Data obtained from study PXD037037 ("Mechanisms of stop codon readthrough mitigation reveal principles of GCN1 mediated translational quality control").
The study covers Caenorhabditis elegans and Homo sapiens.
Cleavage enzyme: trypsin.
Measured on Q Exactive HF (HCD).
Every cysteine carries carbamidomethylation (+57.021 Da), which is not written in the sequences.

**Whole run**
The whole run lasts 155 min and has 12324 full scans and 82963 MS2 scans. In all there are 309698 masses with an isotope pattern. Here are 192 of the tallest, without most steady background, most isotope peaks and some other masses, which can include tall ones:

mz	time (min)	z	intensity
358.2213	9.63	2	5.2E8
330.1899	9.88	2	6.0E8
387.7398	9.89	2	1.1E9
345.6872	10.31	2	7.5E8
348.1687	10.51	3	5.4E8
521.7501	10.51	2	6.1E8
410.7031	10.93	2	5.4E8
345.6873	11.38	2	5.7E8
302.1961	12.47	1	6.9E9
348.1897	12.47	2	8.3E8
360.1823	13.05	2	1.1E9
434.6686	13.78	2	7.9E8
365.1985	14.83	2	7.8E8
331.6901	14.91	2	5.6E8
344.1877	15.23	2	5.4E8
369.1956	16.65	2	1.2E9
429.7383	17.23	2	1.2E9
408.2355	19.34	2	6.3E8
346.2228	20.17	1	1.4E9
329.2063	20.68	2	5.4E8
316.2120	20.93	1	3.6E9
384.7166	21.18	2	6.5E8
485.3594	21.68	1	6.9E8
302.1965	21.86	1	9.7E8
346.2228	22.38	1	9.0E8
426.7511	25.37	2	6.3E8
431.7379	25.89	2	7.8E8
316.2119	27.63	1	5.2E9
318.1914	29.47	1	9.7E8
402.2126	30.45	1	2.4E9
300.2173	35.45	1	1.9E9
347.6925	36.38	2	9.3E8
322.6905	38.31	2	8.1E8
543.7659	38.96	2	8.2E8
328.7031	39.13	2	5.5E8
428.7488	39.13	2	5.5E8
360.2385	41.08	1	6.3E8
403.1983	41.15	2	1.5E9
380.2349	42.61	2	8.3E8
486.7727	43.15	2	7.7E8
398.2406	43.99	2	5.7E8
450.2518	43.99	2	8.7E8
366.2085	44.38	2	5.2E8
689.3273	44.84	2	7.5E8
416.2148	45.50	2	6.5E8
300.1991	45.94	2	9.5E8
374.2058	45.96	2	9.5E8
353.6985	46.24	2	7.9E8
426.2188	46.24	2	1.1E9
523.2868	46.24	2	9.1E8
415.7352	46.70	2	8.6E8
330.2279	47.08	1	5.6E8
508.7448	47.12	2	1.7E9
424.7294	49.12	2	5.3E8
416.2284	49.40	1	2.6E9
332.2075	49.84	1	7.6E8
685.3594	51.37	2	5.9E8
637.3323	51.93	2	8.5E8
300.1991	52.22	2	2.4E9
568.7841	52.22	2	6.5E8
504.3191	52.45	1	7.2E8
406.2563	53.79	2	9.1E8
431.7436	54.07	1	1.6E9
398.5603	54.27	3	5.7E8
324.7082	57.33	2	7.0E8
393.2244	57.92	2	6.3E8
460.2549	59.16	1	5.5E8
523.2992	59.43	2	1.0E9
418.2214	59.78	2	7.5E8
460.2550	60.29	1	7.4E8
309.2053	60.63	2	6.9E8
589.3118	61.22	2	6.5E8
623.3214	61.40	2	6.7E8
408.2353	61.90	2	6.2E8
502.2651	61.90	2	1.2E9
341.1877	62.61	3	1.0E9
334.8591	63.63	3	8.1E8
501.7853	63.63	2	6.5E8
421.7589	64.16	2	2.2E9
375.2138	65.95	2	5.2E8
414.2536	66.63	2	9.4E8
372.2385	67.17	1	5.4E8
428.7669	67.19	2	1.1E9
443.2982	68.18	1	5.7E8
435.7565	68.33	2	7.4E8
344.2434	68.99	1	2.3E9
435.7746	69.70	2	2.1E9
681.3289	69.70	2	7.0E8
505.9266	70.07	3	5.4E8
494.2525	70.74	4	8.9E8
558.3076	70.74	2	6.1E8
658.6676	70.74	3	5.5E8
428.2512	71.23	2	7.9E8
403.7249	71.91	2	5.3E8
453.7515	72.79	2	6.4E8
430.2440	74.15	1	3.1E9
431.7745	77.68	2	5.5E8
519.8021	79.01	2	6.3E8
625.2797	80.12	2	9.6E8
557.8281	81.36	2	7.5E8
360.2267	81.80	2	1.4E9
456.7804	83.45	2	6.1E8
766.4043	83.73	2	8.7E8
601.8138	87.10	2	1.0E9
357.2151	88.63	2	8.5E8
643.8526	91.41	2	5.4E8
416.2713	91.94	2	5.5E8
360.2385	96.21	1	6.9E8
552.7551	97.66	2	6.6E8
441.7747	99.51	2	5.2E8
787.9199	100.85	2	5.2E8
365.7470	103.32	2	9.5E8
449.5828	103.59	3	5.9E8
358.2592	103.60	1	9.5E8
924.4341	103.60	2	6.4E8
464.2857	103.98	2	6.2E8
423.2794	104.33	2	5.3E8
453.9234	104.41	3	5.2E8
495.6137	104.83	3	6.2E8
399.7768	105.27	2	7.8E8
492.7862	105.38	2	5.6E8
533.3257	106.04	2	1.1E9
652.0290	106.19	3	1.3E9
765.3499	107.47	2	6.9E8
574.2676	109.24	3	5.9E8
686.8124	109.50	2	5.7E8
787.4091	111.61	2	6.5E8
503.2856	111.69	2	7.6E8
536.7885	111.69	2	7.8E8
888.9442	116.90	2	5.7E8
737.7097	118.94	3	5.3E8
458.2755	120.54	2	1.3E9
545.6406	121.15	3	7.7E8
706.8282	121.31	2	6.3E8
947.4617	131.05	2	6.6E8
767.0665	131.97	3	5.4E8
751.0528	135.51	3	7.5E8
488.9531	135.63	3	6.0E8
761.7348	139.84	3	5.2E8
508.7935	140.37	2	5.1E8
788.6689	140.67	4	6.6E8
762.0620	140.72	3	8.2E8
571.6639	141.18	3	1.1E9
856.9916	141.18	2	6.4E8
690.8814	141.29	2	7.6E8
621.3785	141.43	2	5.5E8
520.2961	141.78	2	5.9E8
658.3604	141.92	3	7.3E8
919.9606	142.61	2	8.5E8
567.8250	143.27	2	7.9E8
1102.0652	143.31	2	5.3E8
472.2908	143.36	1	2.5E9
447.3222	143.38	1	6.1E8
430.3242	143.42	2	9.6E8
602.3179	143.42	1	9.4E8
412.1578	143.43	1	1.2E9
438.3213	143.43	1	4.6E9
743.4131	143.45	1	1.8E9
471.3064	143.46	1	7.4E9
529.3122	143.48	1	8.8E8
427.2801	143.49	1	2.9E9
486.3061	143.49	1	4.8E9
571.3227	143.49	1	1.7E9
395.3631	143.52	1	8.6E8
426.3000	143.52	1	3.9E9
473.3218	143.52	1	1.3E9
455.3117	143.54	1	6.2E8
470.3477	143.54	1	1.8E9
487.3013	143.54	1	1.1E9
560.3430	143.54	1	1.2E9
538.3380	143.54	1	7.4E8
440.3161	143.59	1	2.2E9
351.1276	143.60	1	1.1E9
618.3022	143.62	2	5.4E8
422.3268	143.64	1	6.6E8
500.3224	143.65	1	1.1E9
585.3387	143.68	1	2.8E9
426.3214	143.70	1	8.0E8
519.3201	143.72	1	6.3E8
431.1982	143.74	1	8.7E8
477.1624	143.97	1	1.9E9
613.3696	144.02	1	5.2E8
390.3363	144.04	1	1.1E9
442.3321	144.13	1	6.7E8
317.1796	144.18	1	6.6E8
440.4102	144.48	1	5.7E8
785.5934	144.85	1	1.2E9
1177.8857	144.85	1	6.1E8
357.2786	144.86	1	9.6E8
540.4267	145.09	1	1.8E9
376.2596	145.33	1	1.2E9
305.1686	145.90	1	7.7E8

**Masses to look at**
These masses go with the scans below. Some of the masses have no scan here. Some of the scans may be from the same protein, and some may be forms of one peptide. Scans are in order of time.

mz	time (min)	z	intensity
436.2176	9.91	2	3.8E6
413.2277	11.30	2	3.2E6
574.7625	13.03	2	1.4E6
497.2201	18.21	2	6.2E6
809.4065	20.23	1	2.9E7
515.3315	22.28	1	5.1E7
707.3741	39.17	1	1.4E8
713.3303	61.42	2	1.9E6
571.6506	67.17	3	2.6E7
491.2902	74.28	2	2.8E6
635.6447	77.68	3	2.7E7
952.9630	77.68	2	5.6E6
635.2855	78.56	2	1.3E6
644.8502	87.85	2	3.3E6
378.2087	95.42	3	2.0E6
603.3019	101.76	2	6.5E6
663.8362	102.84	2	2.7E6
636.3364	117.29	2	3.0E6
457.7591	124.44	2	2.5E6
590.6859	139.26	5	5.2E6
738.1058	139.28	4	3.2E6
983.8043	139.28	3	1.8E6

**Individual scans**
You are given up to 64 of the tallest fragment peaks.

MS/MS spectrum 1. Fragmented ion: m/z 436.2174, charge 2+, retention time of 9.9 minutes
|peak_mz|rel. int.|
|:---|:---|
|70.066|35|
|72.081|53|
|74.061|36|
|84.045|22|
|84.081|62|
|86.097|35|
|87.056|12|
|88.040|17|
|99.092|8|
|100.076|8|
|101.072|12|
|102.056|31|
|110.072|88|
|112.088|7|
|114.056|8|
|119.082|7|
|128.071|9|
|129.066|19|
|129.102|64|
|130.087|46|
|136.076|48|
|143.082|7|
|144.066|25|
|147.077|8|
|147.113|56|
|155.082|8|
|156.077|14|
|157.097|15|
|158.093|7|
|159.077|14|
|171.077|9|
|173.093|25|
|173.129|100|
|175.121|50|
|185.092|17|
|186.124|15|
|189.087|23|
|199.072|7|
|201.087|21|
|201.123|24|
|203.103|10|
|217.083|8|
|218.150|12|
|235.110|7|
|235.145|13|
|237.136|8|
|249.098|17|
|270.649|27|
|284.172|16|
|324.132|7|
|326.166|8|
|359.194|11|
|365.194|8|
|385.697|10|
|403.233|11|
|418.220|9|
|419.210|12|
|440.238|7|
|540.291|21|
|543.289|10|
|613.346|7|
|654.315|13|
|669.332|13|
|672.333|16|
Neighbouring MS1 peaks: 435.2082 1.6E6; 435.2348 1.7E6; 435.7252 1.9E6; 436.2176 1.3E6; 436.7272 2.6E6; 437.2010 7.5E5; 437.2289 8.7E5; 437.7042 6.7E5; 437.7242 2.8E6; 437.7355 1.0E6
ID: TTEHLDR
Assignment confidence: 98%
Fragment ions:
- 74.061: a1
- 84.045: Imm-E-H2O
- 86.097: Imm-L/I
- 88.040: Imm-D
- 102.056: Imm-E
- 110.072: Imm-H
- 112.088: Imm-R-NH3
- 158.093: y1-NH3
- 175.121: y1
- 185.092: b2-H2O
- 203.103: b2
- 235.110: b4 2+
- 270.649: y4 2+
- 326.166: y5-H2O 2+
- 385.697: y6 2+
- 403.233: y3
- 540.291: y4
- 669.332: y5

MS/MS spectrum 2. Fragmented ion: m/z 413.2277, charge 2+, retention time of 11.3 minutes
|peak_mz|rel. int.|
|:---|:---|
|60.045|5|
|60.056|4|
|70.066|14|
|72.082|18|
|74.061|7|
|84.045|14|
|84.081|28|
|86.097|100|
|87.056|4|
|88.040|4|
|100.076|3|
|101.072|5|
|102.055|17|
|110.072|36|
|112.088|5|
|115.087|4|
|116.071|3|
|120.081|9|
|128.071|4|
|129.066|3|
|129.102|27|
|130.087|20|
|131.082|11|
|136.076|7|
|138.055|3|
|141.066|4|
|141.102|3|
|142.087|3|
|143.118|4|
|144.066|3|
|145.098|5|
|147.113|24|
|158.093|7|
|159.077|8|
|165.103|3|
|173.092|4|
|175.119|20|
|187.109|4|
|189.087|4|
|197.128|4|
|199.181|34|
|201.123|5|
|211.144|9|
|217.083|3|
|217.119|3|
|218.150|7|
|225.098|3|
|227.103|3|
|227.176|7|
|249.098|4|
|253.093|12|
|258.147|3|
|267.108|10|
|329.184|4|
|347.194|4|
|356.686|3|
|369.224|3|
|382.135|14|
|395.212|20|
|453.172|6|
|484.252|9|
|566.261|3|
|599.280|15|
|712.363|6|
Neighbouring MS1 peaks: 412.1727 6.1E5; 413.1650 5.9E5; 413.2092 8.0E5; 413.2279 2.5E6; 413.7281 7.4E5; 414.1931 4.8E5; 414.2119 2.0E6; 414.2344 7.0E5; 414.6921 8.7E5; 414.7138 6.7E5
ID: LIDHEAK
Assignment confidence: 95%
Fragment ions:
- 84.045: Imm-E-H2O
- 84.081: Imm-K-NH3
- 86.097: Imm-L/I
- 88.040: Imm-D
- 102.055: Imm-E
- 110.072: Imm-H
- 129.102: y1-H2O
- 130.087: y1-NH3
- 147.113: y1
- 199.181: a2
- 201.123: y2-NH3
- 218.150: y2
- 225.098: internal DH-CO
- 227.176: b2
- 249.098: internal HE-H2O
- 253.093: internal DH
- 267.108: internal HE
- 329.184: y3-H2O
- 347.194: y3
- 356.686: y6 2+
- 382.135: internal DHE
- 453.172: internal DHEA
- 484.252: y4
- 599.280: y5
- 712.363: y6

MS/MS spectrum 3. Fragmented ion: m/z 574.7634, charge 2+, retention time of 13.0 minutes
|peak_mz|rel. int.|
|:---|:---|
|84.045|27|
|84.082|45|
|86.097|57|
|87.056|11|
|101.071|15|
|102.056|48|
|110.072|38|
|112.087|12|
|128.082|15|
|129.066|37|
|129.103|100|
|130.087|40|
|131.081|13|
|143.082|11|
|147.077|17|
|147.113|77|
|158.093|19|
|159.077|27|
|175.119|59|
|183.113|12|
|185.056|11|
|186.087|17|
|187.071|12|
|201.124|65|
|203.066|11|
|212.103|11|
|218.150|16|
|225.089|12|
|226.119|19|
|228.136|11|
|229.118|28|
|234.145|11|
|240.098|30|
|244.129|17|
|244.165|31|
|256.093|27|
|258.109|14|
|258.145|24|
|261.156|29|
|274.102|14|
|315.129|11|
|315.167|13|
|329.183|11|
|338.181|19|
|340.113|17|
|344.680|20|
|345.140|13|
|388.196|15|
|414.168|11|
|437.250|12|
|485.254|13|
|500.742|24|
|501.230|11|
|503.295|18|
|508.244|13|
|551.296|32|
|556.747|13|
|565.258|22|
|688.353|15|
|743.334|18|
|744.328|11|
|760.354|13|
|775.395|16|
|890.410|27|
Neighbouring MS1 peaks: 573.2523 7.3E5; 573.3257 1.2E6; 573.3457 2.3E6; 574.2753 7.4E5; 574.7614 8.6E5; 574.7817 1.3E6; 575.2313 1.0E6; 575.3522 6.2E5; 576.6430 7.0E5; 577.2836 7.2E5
ID: EQDSHNVYR picked at isotope +1
Assignment confidence: 99%
Fragment ions:
- 84.045: Imm-E-H2O
- 87.056: Imm-N
- 101.071: Imm-Q
- 102.056: a1
- 110.072: Imm-H
- 112.087: Imm-R-NH3
- 158.093: y1-NH3
- 175.119: y1
- 240.098: b2-H2O
- 258.109: b2
- 338.181: y2
- 344.680: y5 2+
- 345.140: a3
- 388.196: y6 2+
- 437.250: y3
- 501.230: y8-NH3 2+
- 551.296: y4
- 565.258: precursor-H2O 2+
- 688.353: y5
- 890.410: y7

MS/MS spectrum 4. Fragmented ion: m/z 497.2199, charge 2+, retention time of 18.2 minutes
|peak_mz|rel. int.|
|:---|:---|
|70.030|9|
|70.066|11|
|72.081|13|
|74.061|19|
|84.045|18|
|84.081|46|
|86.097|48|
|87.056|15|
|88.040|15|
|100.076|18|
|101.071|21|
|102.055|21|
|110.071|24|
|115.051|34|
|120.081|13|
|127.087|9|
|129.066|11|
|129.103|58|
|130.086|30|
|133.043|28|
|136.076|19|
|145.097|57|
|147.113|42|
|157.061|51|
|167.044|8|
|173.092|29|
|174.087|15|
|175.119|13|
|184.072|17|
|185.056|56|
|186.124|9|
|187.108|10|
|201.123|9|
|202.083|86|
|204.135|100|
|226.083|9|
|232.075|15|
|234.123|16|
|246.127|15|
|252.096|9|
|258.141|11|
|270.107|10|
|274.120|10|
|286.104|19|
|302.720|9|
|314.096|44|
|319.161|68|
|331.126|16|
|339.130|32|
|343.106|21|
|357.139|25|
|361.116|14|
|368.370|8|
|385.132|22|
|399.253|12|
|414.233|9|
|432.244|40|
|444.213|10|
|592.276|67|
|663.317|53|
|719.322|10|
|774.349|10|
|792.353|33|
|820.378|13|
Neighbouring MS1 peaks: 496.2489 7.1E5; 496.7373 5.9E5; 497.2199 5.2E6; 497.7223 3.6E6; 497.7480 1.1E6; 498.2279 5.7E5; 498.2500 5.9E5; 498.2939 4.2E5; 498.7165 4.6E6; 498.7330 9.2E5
ID: SNEACLDGK
Assignment confidence: 99%
Fragment ions:
- 84.045: Imm-E-H2O
- 84.081: Imm-K-NH3
- 86.097: Imm-L/I
- 87.056: Imm-N
- 88.040: Imm-D
- 102.055: Imm-E
- 129.103: y1-H2O
- 130.086: y1-NH3
- 133.043: Imm-C(cam)
- 147.113: y1
- 174.087: a2
- 184.072: b2-H2O
- 185.056: b2-NH3
- 186.124: y2-H2O
- 187.108: y2-NH3
- 202.083: b2
- 204.135: y2
- 232.075: internal AC
- 314.096: b3-NH3
- 319.161: y3
- 331.126: b3
- 343.106: internal EAC-H2O
- 361.116: internal EAC
- 385.132: b4-NH3
- 414.233: y4-H2O
- 432.244: y4
- 592.276: y5
- 663.317: y6
- 774.349: y7-H2O
- 792.353: y7

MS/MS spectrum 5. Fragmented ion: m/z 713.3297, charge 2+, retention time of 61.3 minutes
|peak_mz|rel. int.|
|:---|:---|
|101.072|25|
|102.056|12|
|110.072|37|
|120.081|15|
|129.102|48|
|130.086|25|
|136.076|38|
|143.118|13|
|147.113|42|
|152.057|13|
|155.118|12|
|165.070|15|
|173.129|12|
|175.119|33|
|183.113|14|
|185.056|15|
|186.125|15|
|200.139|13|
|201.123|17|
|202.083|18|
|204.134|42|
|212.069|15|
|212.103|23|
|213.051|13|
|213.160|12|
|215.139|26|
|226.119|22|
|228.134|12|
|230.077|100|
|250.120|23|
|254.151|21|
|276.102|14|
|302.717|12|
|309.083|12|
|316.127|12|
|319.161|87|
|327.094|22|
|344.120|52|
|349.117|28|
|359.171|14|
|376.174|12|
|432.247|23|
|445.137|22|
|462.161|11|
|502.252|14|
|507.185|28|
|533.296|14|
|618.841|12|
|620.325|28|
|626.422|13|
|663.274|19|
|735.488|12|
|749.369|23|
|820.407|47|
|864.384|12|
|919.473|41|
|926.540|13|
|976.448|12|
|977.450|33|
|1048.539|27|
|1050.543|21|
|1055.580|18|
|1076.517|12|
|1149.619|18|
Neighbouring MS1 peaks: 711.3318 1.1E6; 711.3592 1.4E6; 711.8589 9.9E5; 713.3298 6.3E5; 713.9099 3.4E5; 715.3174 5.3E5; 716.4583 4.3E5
ID: DNNYVAESTLN[Deamidated]GK
Assignment confidence: 99%
Fragment ions:
- 102.056: Imm-E
- 129.102: y1-H2O
- 130.086: y1-NH3
- 136.076: Imm-Y
- 147.113: y1
- 186.125: y2-H2O
- 202.083: a2
- 204.134: y2
- 212.069: b2-H2O
- 213.051: b2-NH3
- 215.139: internal TL
- 230.077: b2
- 316.127: a3
- 319.161: y3
- 327.094: b3-NH3
- 344.120: b3
- 432.247: y4
- 507.185: b4
- 533.296: y5
- 620.325: y6
- 749.369: y7
- 820.407: y8
- 919.473: y9

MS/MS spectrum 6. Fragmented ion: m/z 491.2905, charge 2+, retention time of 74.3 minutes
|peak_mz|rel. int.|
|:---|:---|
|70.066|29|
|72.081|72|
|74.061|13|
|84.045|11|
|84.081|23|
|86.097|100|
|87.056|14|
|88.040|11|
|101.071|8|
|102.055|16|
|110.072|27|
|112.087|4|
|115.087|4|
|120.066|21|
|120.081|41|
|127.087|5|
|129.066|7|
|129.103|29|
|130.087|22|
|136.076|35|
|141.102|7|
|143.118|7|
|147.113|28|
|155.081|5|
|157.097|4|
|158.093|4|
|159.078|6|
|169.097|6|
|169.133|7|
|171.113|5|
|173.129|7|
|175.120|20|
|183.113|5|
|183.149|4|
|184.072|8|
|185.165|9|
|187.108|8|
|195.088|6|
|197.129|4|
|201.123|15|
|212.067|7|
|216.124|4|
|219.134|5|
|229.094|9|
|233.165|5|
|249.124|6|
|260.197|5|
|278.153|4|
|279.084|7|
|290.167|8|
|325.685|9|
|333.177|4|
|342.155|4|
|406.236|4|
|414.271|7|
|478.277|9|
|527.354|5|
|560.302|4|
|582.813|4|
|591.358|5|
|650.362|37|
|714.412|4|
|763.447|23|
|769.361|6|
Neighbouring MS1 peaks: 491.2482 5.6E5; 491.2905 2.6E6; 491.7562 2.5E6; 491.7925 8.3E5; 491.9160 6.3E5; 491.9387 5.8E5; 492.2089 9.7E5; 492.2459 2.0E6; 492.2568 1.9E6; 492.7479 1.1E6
ID: IGPNVSIGPK
Assignment confidence: 90%
Fragment ions:
- 70.066: Imm-P
- 72.081: Imm-V
- 84.081: Imm-K-NH3
- 86.097: Imm-L/I
- 87.056: Imm-N
- 129.103: y1-H2O
- 130.087: y1-NH3
- 143.118: a2
- 147.113: y1
- 171.113: b2
- 406.236: y8 2+
- 414.271: y4
- 714.412: y7

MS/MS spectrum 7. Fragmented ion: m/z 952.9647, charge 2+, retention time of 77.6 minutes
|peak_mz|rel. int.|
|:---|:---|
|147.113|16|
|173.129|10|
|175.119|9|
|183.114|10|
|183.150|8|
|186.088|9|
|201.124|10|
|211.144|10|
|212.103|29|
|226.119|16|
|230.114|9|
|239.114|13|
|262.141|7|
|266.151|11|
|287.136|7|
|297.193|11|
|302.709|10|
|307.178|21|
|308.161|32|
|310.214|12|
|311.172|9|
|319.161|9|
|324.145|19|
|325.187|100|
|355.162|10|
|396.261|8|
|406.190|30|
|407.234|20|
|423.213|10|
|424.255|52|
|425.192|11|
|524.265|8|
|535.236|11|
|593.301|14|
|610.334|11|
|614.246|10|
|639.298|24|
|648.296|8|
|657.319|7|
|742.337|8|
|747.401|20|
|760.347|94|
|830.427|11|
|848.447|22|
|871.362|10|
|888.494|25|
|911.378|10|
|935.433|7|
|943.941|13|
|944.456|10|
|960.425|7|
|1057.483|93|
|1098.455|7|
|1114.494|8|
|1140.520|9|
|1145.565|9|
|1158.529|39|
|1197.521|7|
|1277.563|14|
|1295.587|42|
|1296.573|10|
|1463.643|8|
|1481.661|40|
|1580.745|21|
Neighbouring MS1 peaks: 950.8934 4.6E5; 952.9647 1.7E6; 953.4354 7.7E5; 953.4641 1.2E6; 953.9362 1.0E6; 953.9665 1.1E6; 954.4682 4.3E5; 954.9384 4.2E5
ID: NPIVWHTPAEPQESGDK
Assignment confidence: 99%
Fragment ions:
- 147.113: y1
- 183.150: internal PI-CO
- 211.144: internal PI
- 212.103: b2
- 226.119: internal PQ
- 239.114: internal HT
- 262.141: y2
- 297.193: a3
- 307.178: b3-H2O
- 308.161: b3-NH3
- 310.214: internal PIV
- 319.161: y3
- 324.145: internal WH
- 325.187: b3
- 355.162: internal EPQ
- 396.261: a4
- 406.190: y4
- 423.213: internal VWH
- 424.255: b4
- 425.192: internal WHT
- 524.265: internal VWHT
- 535.236: y5
- 610.334: b5
- 614.246: internal PQESGD
- 639.298: y12-H2O 2+
- 648.296: y12 2+
- 742.337: y7-H2O
- 747.401: b6
- 760.347: y7
- 830.427: b7-H2O
- 848.447: b7
- 944.456: precursor-NH3 2+
- 960.425: y9
- 1057.483: y10
- 1140.520: y11-H2O
- 1145.565: b10
- 1158.529: y11
- 1295.587: y12
- 1463.643: y13-H2O
- 1481.661: y13
- 1580.745: y14

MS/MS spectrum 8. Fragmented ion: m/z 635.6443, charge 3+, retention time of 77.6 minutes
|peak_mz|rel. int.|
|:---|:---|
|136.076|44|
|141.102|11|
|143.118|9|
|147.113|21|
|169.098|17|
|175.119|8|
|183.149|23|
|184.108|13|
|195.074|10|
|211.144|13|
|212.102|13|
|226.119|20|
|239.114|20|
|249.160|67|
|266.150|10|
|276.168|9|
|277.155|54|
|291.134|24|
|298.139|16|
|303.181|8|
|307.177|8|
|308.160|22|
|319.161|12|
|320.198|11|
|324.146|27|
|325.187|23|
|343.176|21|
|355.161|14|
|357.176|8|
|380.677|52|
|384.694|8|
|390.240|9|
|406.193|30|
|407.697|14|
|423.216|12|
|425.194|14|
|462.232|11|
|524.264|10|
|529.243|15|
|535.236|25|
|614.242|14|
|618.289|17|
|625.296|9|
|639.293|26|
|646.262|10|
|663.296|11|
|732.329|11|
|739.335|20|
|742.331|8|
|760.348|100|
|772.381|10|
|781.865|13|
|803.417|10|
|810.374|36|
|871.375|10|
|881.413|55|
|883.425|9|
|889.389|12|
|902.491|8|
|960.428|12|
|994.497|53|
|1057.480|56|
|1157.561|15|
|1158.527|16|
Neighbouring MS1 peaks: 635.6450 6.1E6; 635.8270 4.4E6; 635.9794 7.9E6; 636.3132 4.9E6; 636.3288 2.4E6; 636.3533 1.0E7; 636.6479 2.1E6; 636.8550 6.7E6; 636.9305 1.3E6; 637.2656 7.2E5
The same neutral mass as scan 7, in a different charge state and at about the same time. Shared peaks include that scan's y1, y3, y4, y5, y7, y9, y10 and y11.
ID: NPIVWHTPAEPQESGDK
Assignment confidence: 99%
Fragment ions:
- 141.102: internal PA-CO
- 147.113: y1
- 169.098: internal PA
- 183.149: internal PI-CO
- 184.108: a2
- 195.074: b2-NH3
- 211.144: internal PI
- 212.102: b2
- 226.119: internal PQ
- 239.114: internal HT
- 298.139: internal PAE
- 307.177: b3-H2O
- 308.160: b3-NH3
- 319.161: y3
- 324.146: internal WH
- 325.187: b3
- 355.161: internal EPQ
- 380.677: y7 2+
- 406.193: y4
- 423.216: internal VWH
- 425.194: internal WHT
- 524.264: internal VWHT
- 529.243: y10 2+
- 535.236: y5
- 614.242: internal PQESGD
- 639.293: y12-H2O 2+
- 646.262: y6-NH3
- 663.296: y6
- 732.329: y13-H2O 2+
- 742.331: y7-H2O
- 760.348: y7
- 781.865: y14-H2O 2+
- 871.375: y8-H2O
- 889.389: y8
- 960.428: y9
- 1057.480: y10
- 1158.527: y11

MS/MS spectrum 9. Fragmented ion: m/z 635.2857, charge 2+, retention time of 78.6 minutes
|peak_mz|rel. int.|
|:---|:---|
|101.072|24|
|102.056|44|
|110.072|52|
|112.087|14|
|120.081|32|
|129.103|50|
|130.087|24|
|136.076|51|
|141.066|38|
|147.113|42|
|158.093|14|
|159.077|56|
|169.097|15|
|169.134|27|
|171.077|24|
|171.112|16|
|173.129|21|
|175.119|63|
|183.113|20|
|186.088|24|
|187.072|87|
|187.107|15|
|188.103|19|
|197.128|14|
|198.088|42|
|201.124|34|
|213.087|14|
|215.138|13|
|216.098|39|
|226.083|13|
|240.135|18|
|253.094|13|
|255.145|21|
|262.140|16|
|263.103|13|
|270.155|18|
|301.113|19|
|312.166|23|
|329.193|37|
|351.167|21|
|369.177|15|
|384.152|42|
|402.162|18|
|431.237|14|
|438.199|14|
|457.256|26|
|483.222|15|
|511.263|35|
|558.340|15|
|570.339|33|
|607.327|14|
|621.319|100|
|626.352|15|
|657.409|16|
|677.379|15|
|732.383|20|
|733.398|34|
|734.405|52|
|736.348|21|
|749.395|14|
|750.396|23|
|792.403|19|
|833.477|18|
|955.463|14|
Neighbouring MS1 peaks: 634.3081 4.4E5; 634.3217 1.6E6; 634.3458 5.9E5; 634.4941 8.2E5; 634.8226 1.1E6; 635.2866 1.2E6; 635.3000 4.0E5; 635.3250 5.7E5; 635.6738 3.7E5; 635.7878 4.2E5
ID: EGVTM[Oxidation]DPAMFR
Assignment confidence: 90%
Fragment ions:
- 102.056: a1
- 112.087: Imm-R-NH3
- 120.081: Imm-F
- 158.093: y1-NH3
- 159.077: a2
- 175.119: y1
- 187.072: b2
- 369.177: b4-H2O
- 621.319: y5
- 736.348: y6
Probable second peptide in the scan: GGAEYDFVANAR (2+), giving b3 186.088, y4 431.237, y7 792.403, y8 955.463

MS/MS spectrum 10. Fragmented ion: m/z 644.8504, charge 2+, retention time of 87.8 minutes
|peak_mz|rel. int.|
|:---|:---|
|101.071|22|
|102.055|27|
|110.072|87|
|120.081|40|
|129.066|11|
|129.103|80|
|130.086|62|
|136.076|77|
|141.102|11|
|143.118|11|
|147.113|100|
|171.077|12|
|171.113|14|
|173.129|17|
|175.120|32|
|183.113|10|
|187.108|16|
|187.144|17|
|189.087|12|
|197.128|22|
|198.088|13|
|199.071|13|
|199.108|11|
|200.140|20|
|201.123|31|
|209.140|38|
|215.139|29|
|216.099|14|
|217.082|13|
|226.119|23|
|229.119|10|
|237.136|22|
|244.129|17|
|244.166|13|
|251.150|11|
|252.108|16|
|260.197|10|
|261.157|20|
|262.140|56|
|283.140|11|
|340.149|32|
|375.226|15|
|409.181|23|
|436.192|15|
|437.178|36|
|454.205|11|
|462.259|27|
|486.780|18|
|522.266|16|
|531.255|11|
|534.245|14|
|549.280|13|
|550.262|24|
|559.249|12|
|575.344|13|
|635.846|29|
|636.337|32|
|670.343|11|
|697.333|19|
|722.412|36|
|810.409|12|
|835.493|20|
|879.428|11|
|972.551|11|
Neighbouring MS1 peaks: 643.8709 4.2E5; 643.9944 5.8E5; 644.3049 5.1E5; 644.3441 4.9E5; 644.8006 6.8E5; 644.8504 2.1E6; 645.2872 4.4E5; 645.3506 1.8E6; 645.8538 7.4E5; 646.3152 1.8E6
ID: QSTHIFLSLDK
Assignment confidence: 99%
Fragment ions:
- 101.071: a1
- 110.072: Imm-H
- 120.081: Imm-F
- 129.103: y1-H2O
- 130.086: y1-NH3
- 147.113: y1
- 171.077: internal ST-H2O
- 173.129: internal LS-CO
- 183.113: internal LS-H2O
- 189.087: internal ST
- 198.088: b2-H2O
- 199.071: b2-NH3
- 201.123: internal LS
- 216.099: b2
- 229.119: internal LD
- 244.129: y2-H2O
- 251.150: internal HI
- 262.140: y2
- 375.226: y3
- 436.192: b4-H2O
- 437.178: b4-NH3
- 454.205: b4
- 462.259: y4
- 486.780: y8 2+
- 549.280: b5-H2O
- 550.262: b5-NH3
- 575.344: y5
- 635.846: precursor-H2O 2+
- 636.337: precursor-NH3 2+
- 697.333: b6-NH3
- 722.412: y6
- 810.409: b7-NH3
- 835.493: y7
- 972.551: y8

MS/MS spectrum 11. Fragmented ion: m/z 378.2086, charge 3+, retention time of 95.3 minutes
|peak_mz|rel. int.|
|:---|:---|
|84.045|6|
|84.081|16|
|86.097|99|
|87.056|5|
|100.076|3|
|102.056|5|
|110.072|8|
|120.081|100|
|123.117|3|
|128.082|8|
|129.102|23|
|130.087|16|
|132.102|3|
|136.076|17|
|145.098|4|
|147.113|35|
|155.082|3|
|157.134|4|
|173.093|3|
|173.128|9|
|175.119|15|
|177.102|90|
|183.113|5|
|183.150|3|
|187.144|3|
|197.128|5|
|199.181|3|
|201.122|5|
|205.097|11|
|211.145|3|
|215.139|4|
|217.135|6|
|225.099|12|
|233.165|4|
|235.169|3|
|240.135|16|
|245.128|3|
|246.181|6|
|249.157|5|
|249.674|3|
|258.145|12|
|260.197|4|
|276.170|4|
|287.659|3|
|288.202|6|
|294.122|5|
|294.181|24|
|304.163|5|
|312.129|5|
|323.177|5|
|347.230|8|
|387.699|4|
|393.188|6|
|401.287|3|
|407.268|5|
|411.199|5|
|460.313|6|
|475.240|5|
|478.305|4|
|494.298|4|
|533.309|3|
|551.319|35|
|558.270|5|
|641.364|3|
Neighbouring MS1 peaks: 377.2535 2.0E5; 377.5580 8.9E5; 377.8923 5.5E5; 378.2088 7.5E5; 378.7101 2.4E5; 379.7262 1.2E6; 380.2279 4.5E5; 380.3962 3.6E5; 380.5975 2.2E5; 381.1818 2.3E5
ID: SHIHVAELNL
Assignment confidence: 75%
Next best: something else 25%
Fragment ions:
- 84.045: Imm-E-H2O
- 86.097: Imm-L/I
- 87.056: Imm-N
- 102.056: Imm-E
- 110.072: Imm-H
- 132.102: y1
- 225.099: b2
- 287.659: b5 2+
- 323.177: b6 2+
- 387.699: b7 2+
- 475.240: b4
Probable second peptide in the scan: SHSVFLITVK (3+), giving y1 147.113, y2 246.181, b3 312.129, y3 347.230, b4 411.199, y4 460.313, b5 558.270

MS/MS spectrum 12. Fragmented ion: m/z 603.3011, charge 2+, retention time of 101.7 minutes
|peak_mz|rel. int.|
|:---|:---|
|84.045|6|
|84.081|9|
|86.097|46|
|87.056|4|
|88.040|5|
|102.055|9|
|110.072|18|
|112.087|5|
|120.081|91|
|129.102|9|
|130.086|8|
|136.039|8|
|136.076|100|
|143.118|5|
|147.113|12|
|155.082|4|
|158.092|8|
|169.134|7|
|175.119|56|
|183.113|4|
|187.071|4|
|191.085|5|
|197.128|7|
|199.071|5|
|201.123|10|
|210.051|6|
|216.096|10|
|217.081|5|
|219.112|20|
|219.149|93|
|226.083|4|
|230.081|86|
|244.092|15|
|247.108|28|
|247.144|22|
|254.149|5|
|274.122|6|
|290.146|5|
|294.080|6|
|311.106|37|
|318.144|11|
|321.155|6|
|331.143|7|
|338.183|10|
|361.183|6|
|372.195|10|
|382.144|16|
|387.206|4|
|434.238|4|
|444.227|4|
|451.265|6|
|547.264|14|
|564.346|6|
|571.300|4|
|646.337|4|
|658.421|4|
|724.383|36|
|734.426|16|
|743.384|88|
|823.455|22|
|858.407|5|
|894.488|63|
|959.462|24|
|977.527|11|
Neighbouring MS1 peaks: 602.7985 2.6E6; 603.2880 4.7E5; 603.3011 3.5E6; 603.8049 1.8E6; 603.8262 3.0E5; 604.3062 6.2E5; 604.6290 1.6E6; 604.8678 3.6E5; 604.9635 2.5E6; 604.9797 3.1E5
ID: FVTDPVWADR
Assignment confidence: 99%
Fragment ions:
- 88.040: Imm-D
- 112.087: Imm-R-NH3
- 120.081: Imm-F
- 158.092: y1-NH3
- 175.119: y1
- 219.149: a2
- 247.144: b2
- 290.146: y2
- 361.183: y3
- 372.195: y6 2+
- 547.264: y4
- 646.337: y5
- 743.384: y6
- 858.407: y7
- 959.462: y8
Probable second peptide in the scan: YM[Oxidation]AVCLLYR (2+), giving b2 311.106, y2 338.183, b3 382.144, y3 451.265, y5 724.383, y6 823.455, y7 894.488

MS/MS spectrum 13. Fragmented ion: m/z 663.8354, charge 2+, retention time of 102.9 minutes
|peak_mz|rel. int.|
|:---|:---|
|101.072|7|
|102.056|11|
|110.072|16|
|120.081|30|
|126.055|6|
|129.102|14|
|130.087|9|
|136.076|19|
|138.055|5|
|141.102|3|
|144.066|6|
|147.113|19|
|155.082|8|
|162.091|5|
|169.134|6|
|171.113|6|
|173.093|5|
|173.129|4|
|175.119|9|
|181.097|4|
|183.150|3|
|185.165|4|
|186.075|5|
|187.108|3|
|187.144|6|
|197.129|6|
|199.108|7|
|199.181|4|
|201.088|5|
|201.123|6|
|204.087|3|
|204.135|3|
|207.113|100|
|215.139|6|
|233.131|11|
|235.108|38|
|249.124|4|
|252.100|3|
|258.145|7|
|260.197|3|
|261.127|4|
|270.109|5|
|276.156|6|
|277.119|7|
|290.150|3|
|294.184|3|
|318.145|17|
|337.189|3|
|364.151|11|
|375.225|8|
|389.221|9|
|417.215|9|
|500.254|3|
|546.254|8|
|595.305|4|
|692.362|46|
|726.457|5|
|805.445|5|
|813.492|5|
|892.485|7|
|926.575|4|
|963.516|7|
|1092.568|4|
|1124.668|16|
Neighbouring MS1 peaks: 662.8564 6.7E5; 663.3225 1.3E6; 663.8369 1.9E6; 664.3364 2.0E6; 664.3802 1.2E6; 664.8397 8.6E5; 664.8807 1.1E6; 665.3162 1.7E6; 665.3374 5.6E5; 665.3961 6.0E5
ID: SFEASLPGYVEK
Assignment confidence: 99%
Fragment ions:
- 102.056: Imm-E
- 120.081: Imm-F
- 129.102: y1-H2O
- 130.087: y1-NH3
- 136.076: Imm-Y
- 147.113: y1
- 155.082: internal PG
- 173.093: internal EA-CO
- 173.129: internal SL-CO
- 201.088: internal EA
- 201.123: internal SL
- 207.113: a2
- 235.108: b2
- 249.124: internal FE-CO
- 258.145: y2-H2O
- 276.156: y2
- 277.119: internal FE
- 318.145: internal PGY
- 364.151: b3
- 375.225: y3
- 417.215: internal PGYV
- 546.254: internal PGYVE
- 595.305: y5
- 692.362: y6
- 805.445: y7
- 892.485: y8
- 963.516: y9
- 1092.568: y10

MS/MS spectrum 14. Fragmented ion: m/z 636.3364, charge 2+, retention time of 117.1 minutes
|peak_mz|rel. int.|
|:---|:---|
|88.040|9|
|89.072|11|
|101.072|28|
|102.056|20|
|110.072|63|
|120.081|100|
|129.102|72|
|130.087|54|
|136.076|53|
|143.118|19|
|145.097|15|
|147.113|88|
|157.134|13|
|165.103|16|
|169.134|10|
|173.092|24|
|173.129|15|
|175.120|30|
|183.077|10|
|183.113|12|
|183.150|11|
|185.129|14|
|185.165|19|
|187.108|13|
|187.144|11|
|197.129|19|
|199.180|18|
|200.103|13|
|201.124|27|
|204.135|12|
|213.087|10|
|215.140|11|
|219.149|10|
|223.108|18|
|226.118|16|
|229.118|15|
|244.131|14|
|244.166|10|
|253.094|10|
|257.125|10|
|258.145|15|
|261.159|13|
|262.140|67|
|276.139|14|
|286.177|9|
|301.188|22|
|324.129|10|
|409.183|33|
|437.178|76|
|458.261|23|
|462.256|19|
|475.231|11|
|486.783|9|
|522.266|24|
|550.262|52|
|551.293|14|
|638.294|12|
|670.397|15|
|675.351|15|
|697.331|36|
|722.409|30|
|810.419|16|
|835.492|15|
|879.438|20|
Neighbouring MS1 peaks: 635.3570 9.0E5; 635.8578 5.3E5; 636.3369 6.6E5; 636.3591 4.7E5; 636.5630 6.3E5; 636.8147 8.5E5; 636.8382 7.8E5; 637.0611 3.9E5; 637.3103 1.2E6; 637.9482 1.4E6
Against scan 10, this peptide measures about 17.03 Da lighter. Recurring here: that scan's y1, y2, y4, y6, y7 and y8 2+. Moved by the same mass: that scan's b4 to 437.178.
ID: [Gln->pyro-Glu]-QSTHIFLSLDK
Assignment confidence: 99%
Fragment ions:
- 88.040: Imm-D
- 101.072: Imm-Q
- 110.072: Imm-H
- 120.081: Imm-F
- 129.102: y1-H2O
- 130.087: y1-NH3
- 147.113: y1
- 173.129: internal LS-CO
- 183.113: internal LS-H2O
- 201.124: internal LS
- 229.118: internal LD
- 244.131: y2-H2O
- 261.159: internal IF
- 262.140: y2
- 409.183: a4
- 437.178: b4
- 462.256: y4
- 486.783: y8 2+
- 522.266: a5
- 550.262: b5
- 697.331: b6
- 722.409: y6
- 810.419: b7
- 835.492: y7
- 879.438: b8-H2O

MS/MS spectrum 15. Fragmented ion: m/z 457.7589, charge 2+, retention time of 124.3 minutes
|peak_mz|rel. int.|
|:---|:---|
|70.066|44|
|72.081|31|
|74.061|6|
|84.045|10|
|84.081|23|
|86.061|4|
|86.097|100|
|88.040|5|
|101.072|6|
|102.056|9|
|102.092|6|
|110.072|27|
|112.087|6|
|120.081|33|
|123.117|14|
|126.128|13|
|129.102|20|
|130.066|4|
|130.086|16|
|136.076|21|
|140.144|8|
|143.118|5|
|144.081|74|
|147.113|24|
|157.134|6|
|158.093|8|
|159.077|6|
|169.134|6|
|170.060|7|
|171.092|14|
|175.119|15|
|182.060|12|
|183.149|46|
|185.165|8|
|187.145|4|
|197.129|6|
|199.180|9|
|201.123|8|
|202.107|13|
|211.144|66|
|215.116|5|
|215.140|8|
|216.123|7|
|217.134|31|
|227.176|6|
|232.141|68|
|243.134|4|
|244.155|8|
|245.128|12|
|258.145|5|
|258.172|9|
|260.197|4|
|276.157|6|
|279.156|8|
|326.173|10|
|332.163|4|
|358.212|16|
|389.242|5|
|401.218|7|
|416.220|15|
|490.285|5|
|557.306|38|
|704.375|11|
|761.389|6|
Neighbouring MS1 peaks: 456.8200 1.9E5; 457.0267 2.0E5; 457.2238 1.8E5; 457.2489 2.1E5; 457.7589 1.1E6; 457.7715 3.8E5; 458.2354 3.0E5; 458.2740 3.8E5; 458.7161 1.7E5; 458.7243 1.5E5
ID: PLFLPDGR
Assignment confidence: 90%
Fragment ions:
- 70.066: Imm-P
- 86.097: Imm-L/I
- 88.040: Imm-D
- 112.087: Imm-R-NH3
- 120.081: Imm-F
- 158.093: y1-NH3
- 175.119: y1
- 183.149: a2
- 211.144: b2
- 215.116: y2-NH3
- 232.141: y2
- 279.156: y5 2+
- 326.173: internal LPD
- 358.212: b3
- 557.306: y5
- 704.375: y6

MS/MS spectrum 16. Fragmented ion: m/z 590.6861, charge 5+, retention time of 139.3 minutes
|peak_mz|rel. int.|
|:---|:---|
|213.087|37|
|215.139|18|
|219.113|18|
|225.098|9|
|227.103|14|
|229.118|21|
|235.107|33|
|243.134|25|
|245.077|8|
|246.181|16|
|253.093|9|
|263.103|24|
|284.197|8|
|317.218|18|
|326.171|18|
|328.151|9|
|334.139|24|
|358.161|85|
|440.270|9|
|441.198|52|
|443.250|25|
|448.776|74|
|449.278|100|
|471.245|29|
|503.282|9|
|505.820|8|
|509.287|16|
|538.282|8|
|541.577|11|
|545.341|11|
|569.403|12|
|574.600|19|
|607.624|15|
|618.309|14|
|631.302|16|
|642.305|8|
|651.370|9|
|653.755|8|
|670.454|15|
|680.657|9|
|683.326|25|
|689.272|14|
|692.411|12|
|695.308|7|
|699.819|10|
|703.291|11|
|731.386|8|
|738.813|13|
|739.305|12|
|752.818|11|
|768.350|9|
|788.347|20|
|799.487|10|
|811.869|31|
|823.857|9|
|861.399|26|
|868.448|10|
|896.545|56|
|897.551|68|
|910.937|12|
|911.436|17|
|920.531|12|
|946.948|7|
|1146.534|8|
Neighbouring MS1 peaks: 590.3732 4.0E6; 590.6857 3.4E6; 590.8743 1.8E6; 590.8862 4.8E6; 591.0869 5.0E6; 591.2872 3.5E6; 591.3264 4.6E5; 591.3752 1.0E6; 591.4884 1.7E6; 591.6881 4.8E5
ID: LEDLPDLDFAVVSHDHYDHLDADAVK
Assignment confidence: 99%
Fragment ions:
- 215.139: a2
- 243.134: b2
- 246.181: y2
- 317.218: y3
- 326.171: internal DLP
- 334.139: internal DFA
- 358.161: b3
- 441.198: internal DLPD
- 443.250: a4
- 471.245: b4
- 503.282: y5
- 541.577: y14 3+
- 574.600: y15 3+
- 607.624: y16 3+
- 618.309: y6
- 631.302: y17 3+
- 642.305: y11 2+
- 683.326: b6
- 699.819: y12 2+
- 731.386: y7
- 768.350: y13 2+
- 811.869: y14 2+
- 861.399: y15 2+
- 868.448: y8
- 910.937: y16 2+
- 911.436: b8
- 1146.534: y10

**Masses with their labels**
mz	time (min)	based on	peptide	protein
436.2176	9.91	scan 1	TTEHLDR	mars-1
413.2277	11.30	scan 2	LIDHEAK	Y39B6A.33 (or a close relative)
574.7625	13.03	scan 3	EQDSHNVYR picked at isotope +1	Y39B6A.33
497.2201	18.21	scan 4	SNEACLDGK	nuo-6
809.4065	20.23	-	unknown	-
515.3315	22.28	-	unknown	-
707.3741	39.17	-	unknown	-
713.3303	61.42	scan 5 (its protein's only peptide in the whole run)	DNNYVAESTLN[Deamidated]GK	clec-85 (rests on one peptide)
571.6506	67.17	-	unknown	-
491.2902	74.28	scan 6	IGPNVSIGPK	Nucleotidyl transferase domain-containing protein (Q9N4V3)
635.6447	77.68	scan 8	NPIVWHTPAEPQESGDK	spcs-1
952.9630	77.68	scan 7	NPIVWHTPAEPQESGDK	spcs-1
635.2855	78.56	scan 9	EGVTM[Oxidation]DPAMFR	nuo-6
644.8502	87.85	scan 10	QSTHIFLSLDK	mars-1
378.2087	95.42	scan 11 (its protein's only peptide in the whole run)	SHIHVAELNL (uncertain)	C44E4.5, if the peptide is right (rests on one peptide)
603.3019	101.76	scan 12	FVTDPVWADR	nape-2 (or a close relative)
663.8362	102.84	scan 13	SFEASLPGYVEK	mars-1
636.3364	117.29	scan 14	[Gln->pyro-Glu]-QSTHIFLSLDK	mars-1
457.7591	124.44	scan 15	PLFLPDGR	Nucleotidyl transferase domain-containing protein (Q9N4V3)
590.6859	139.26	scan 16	LEDLPDLDFAVVSHDHYDHLDADAVK	nape-2 (or a close relative)
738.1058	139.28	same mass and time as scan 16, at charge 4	LEDLPDLDFAVVSHDHYDHLDADAVK	nape-2 (or a close relative)
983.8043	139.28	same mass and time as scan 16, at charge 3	LEDLPDLDFAVVSHDHYDHLDADAVK	nape-2 (or a close relative)

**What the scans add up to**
- Scans 1, 10, 13 and 14: 3 peptides of Methionine--tRNA ligase, cytoplasmic (mars-1, Q20970). These scans cover residues 11-22, 217-227 and 232-238 of its 917 residues.
- Scans 2 and 3: 2 peptides of Ribosome biogenesis protein NOP53 (Y39B6A.33, Q9NEU5). These scans cover residues 212-218 and 313-321 of its 438 residues. 1 of the peptides could also come from a close relative.
- Scans 4 and 9: 2 peptides of NADH dehydrogenase [ubiquinone] 1 beta subcomplex subunit 4 (nuo-6, Q23098). These scans cover residues 82-92 and 136-144 of its 172 residues.
- Scans 6 and 15: 2 peptides of Nucleotidyl transferase domain-containing protein (CELE_Y47D9A.1, Q9N4V3). These scans cover residues 281-290 and 353-360 of its 401 residues.
- Scans 12 and 16: 2 peptides of N-acyl-phosphatidylethanolamine-hydrolyzing phospholipase D 2 (nape-2, Q965X9). These scans cover residues 101-110 and 129-154 of its 355 residues. Each could also come from a close relative.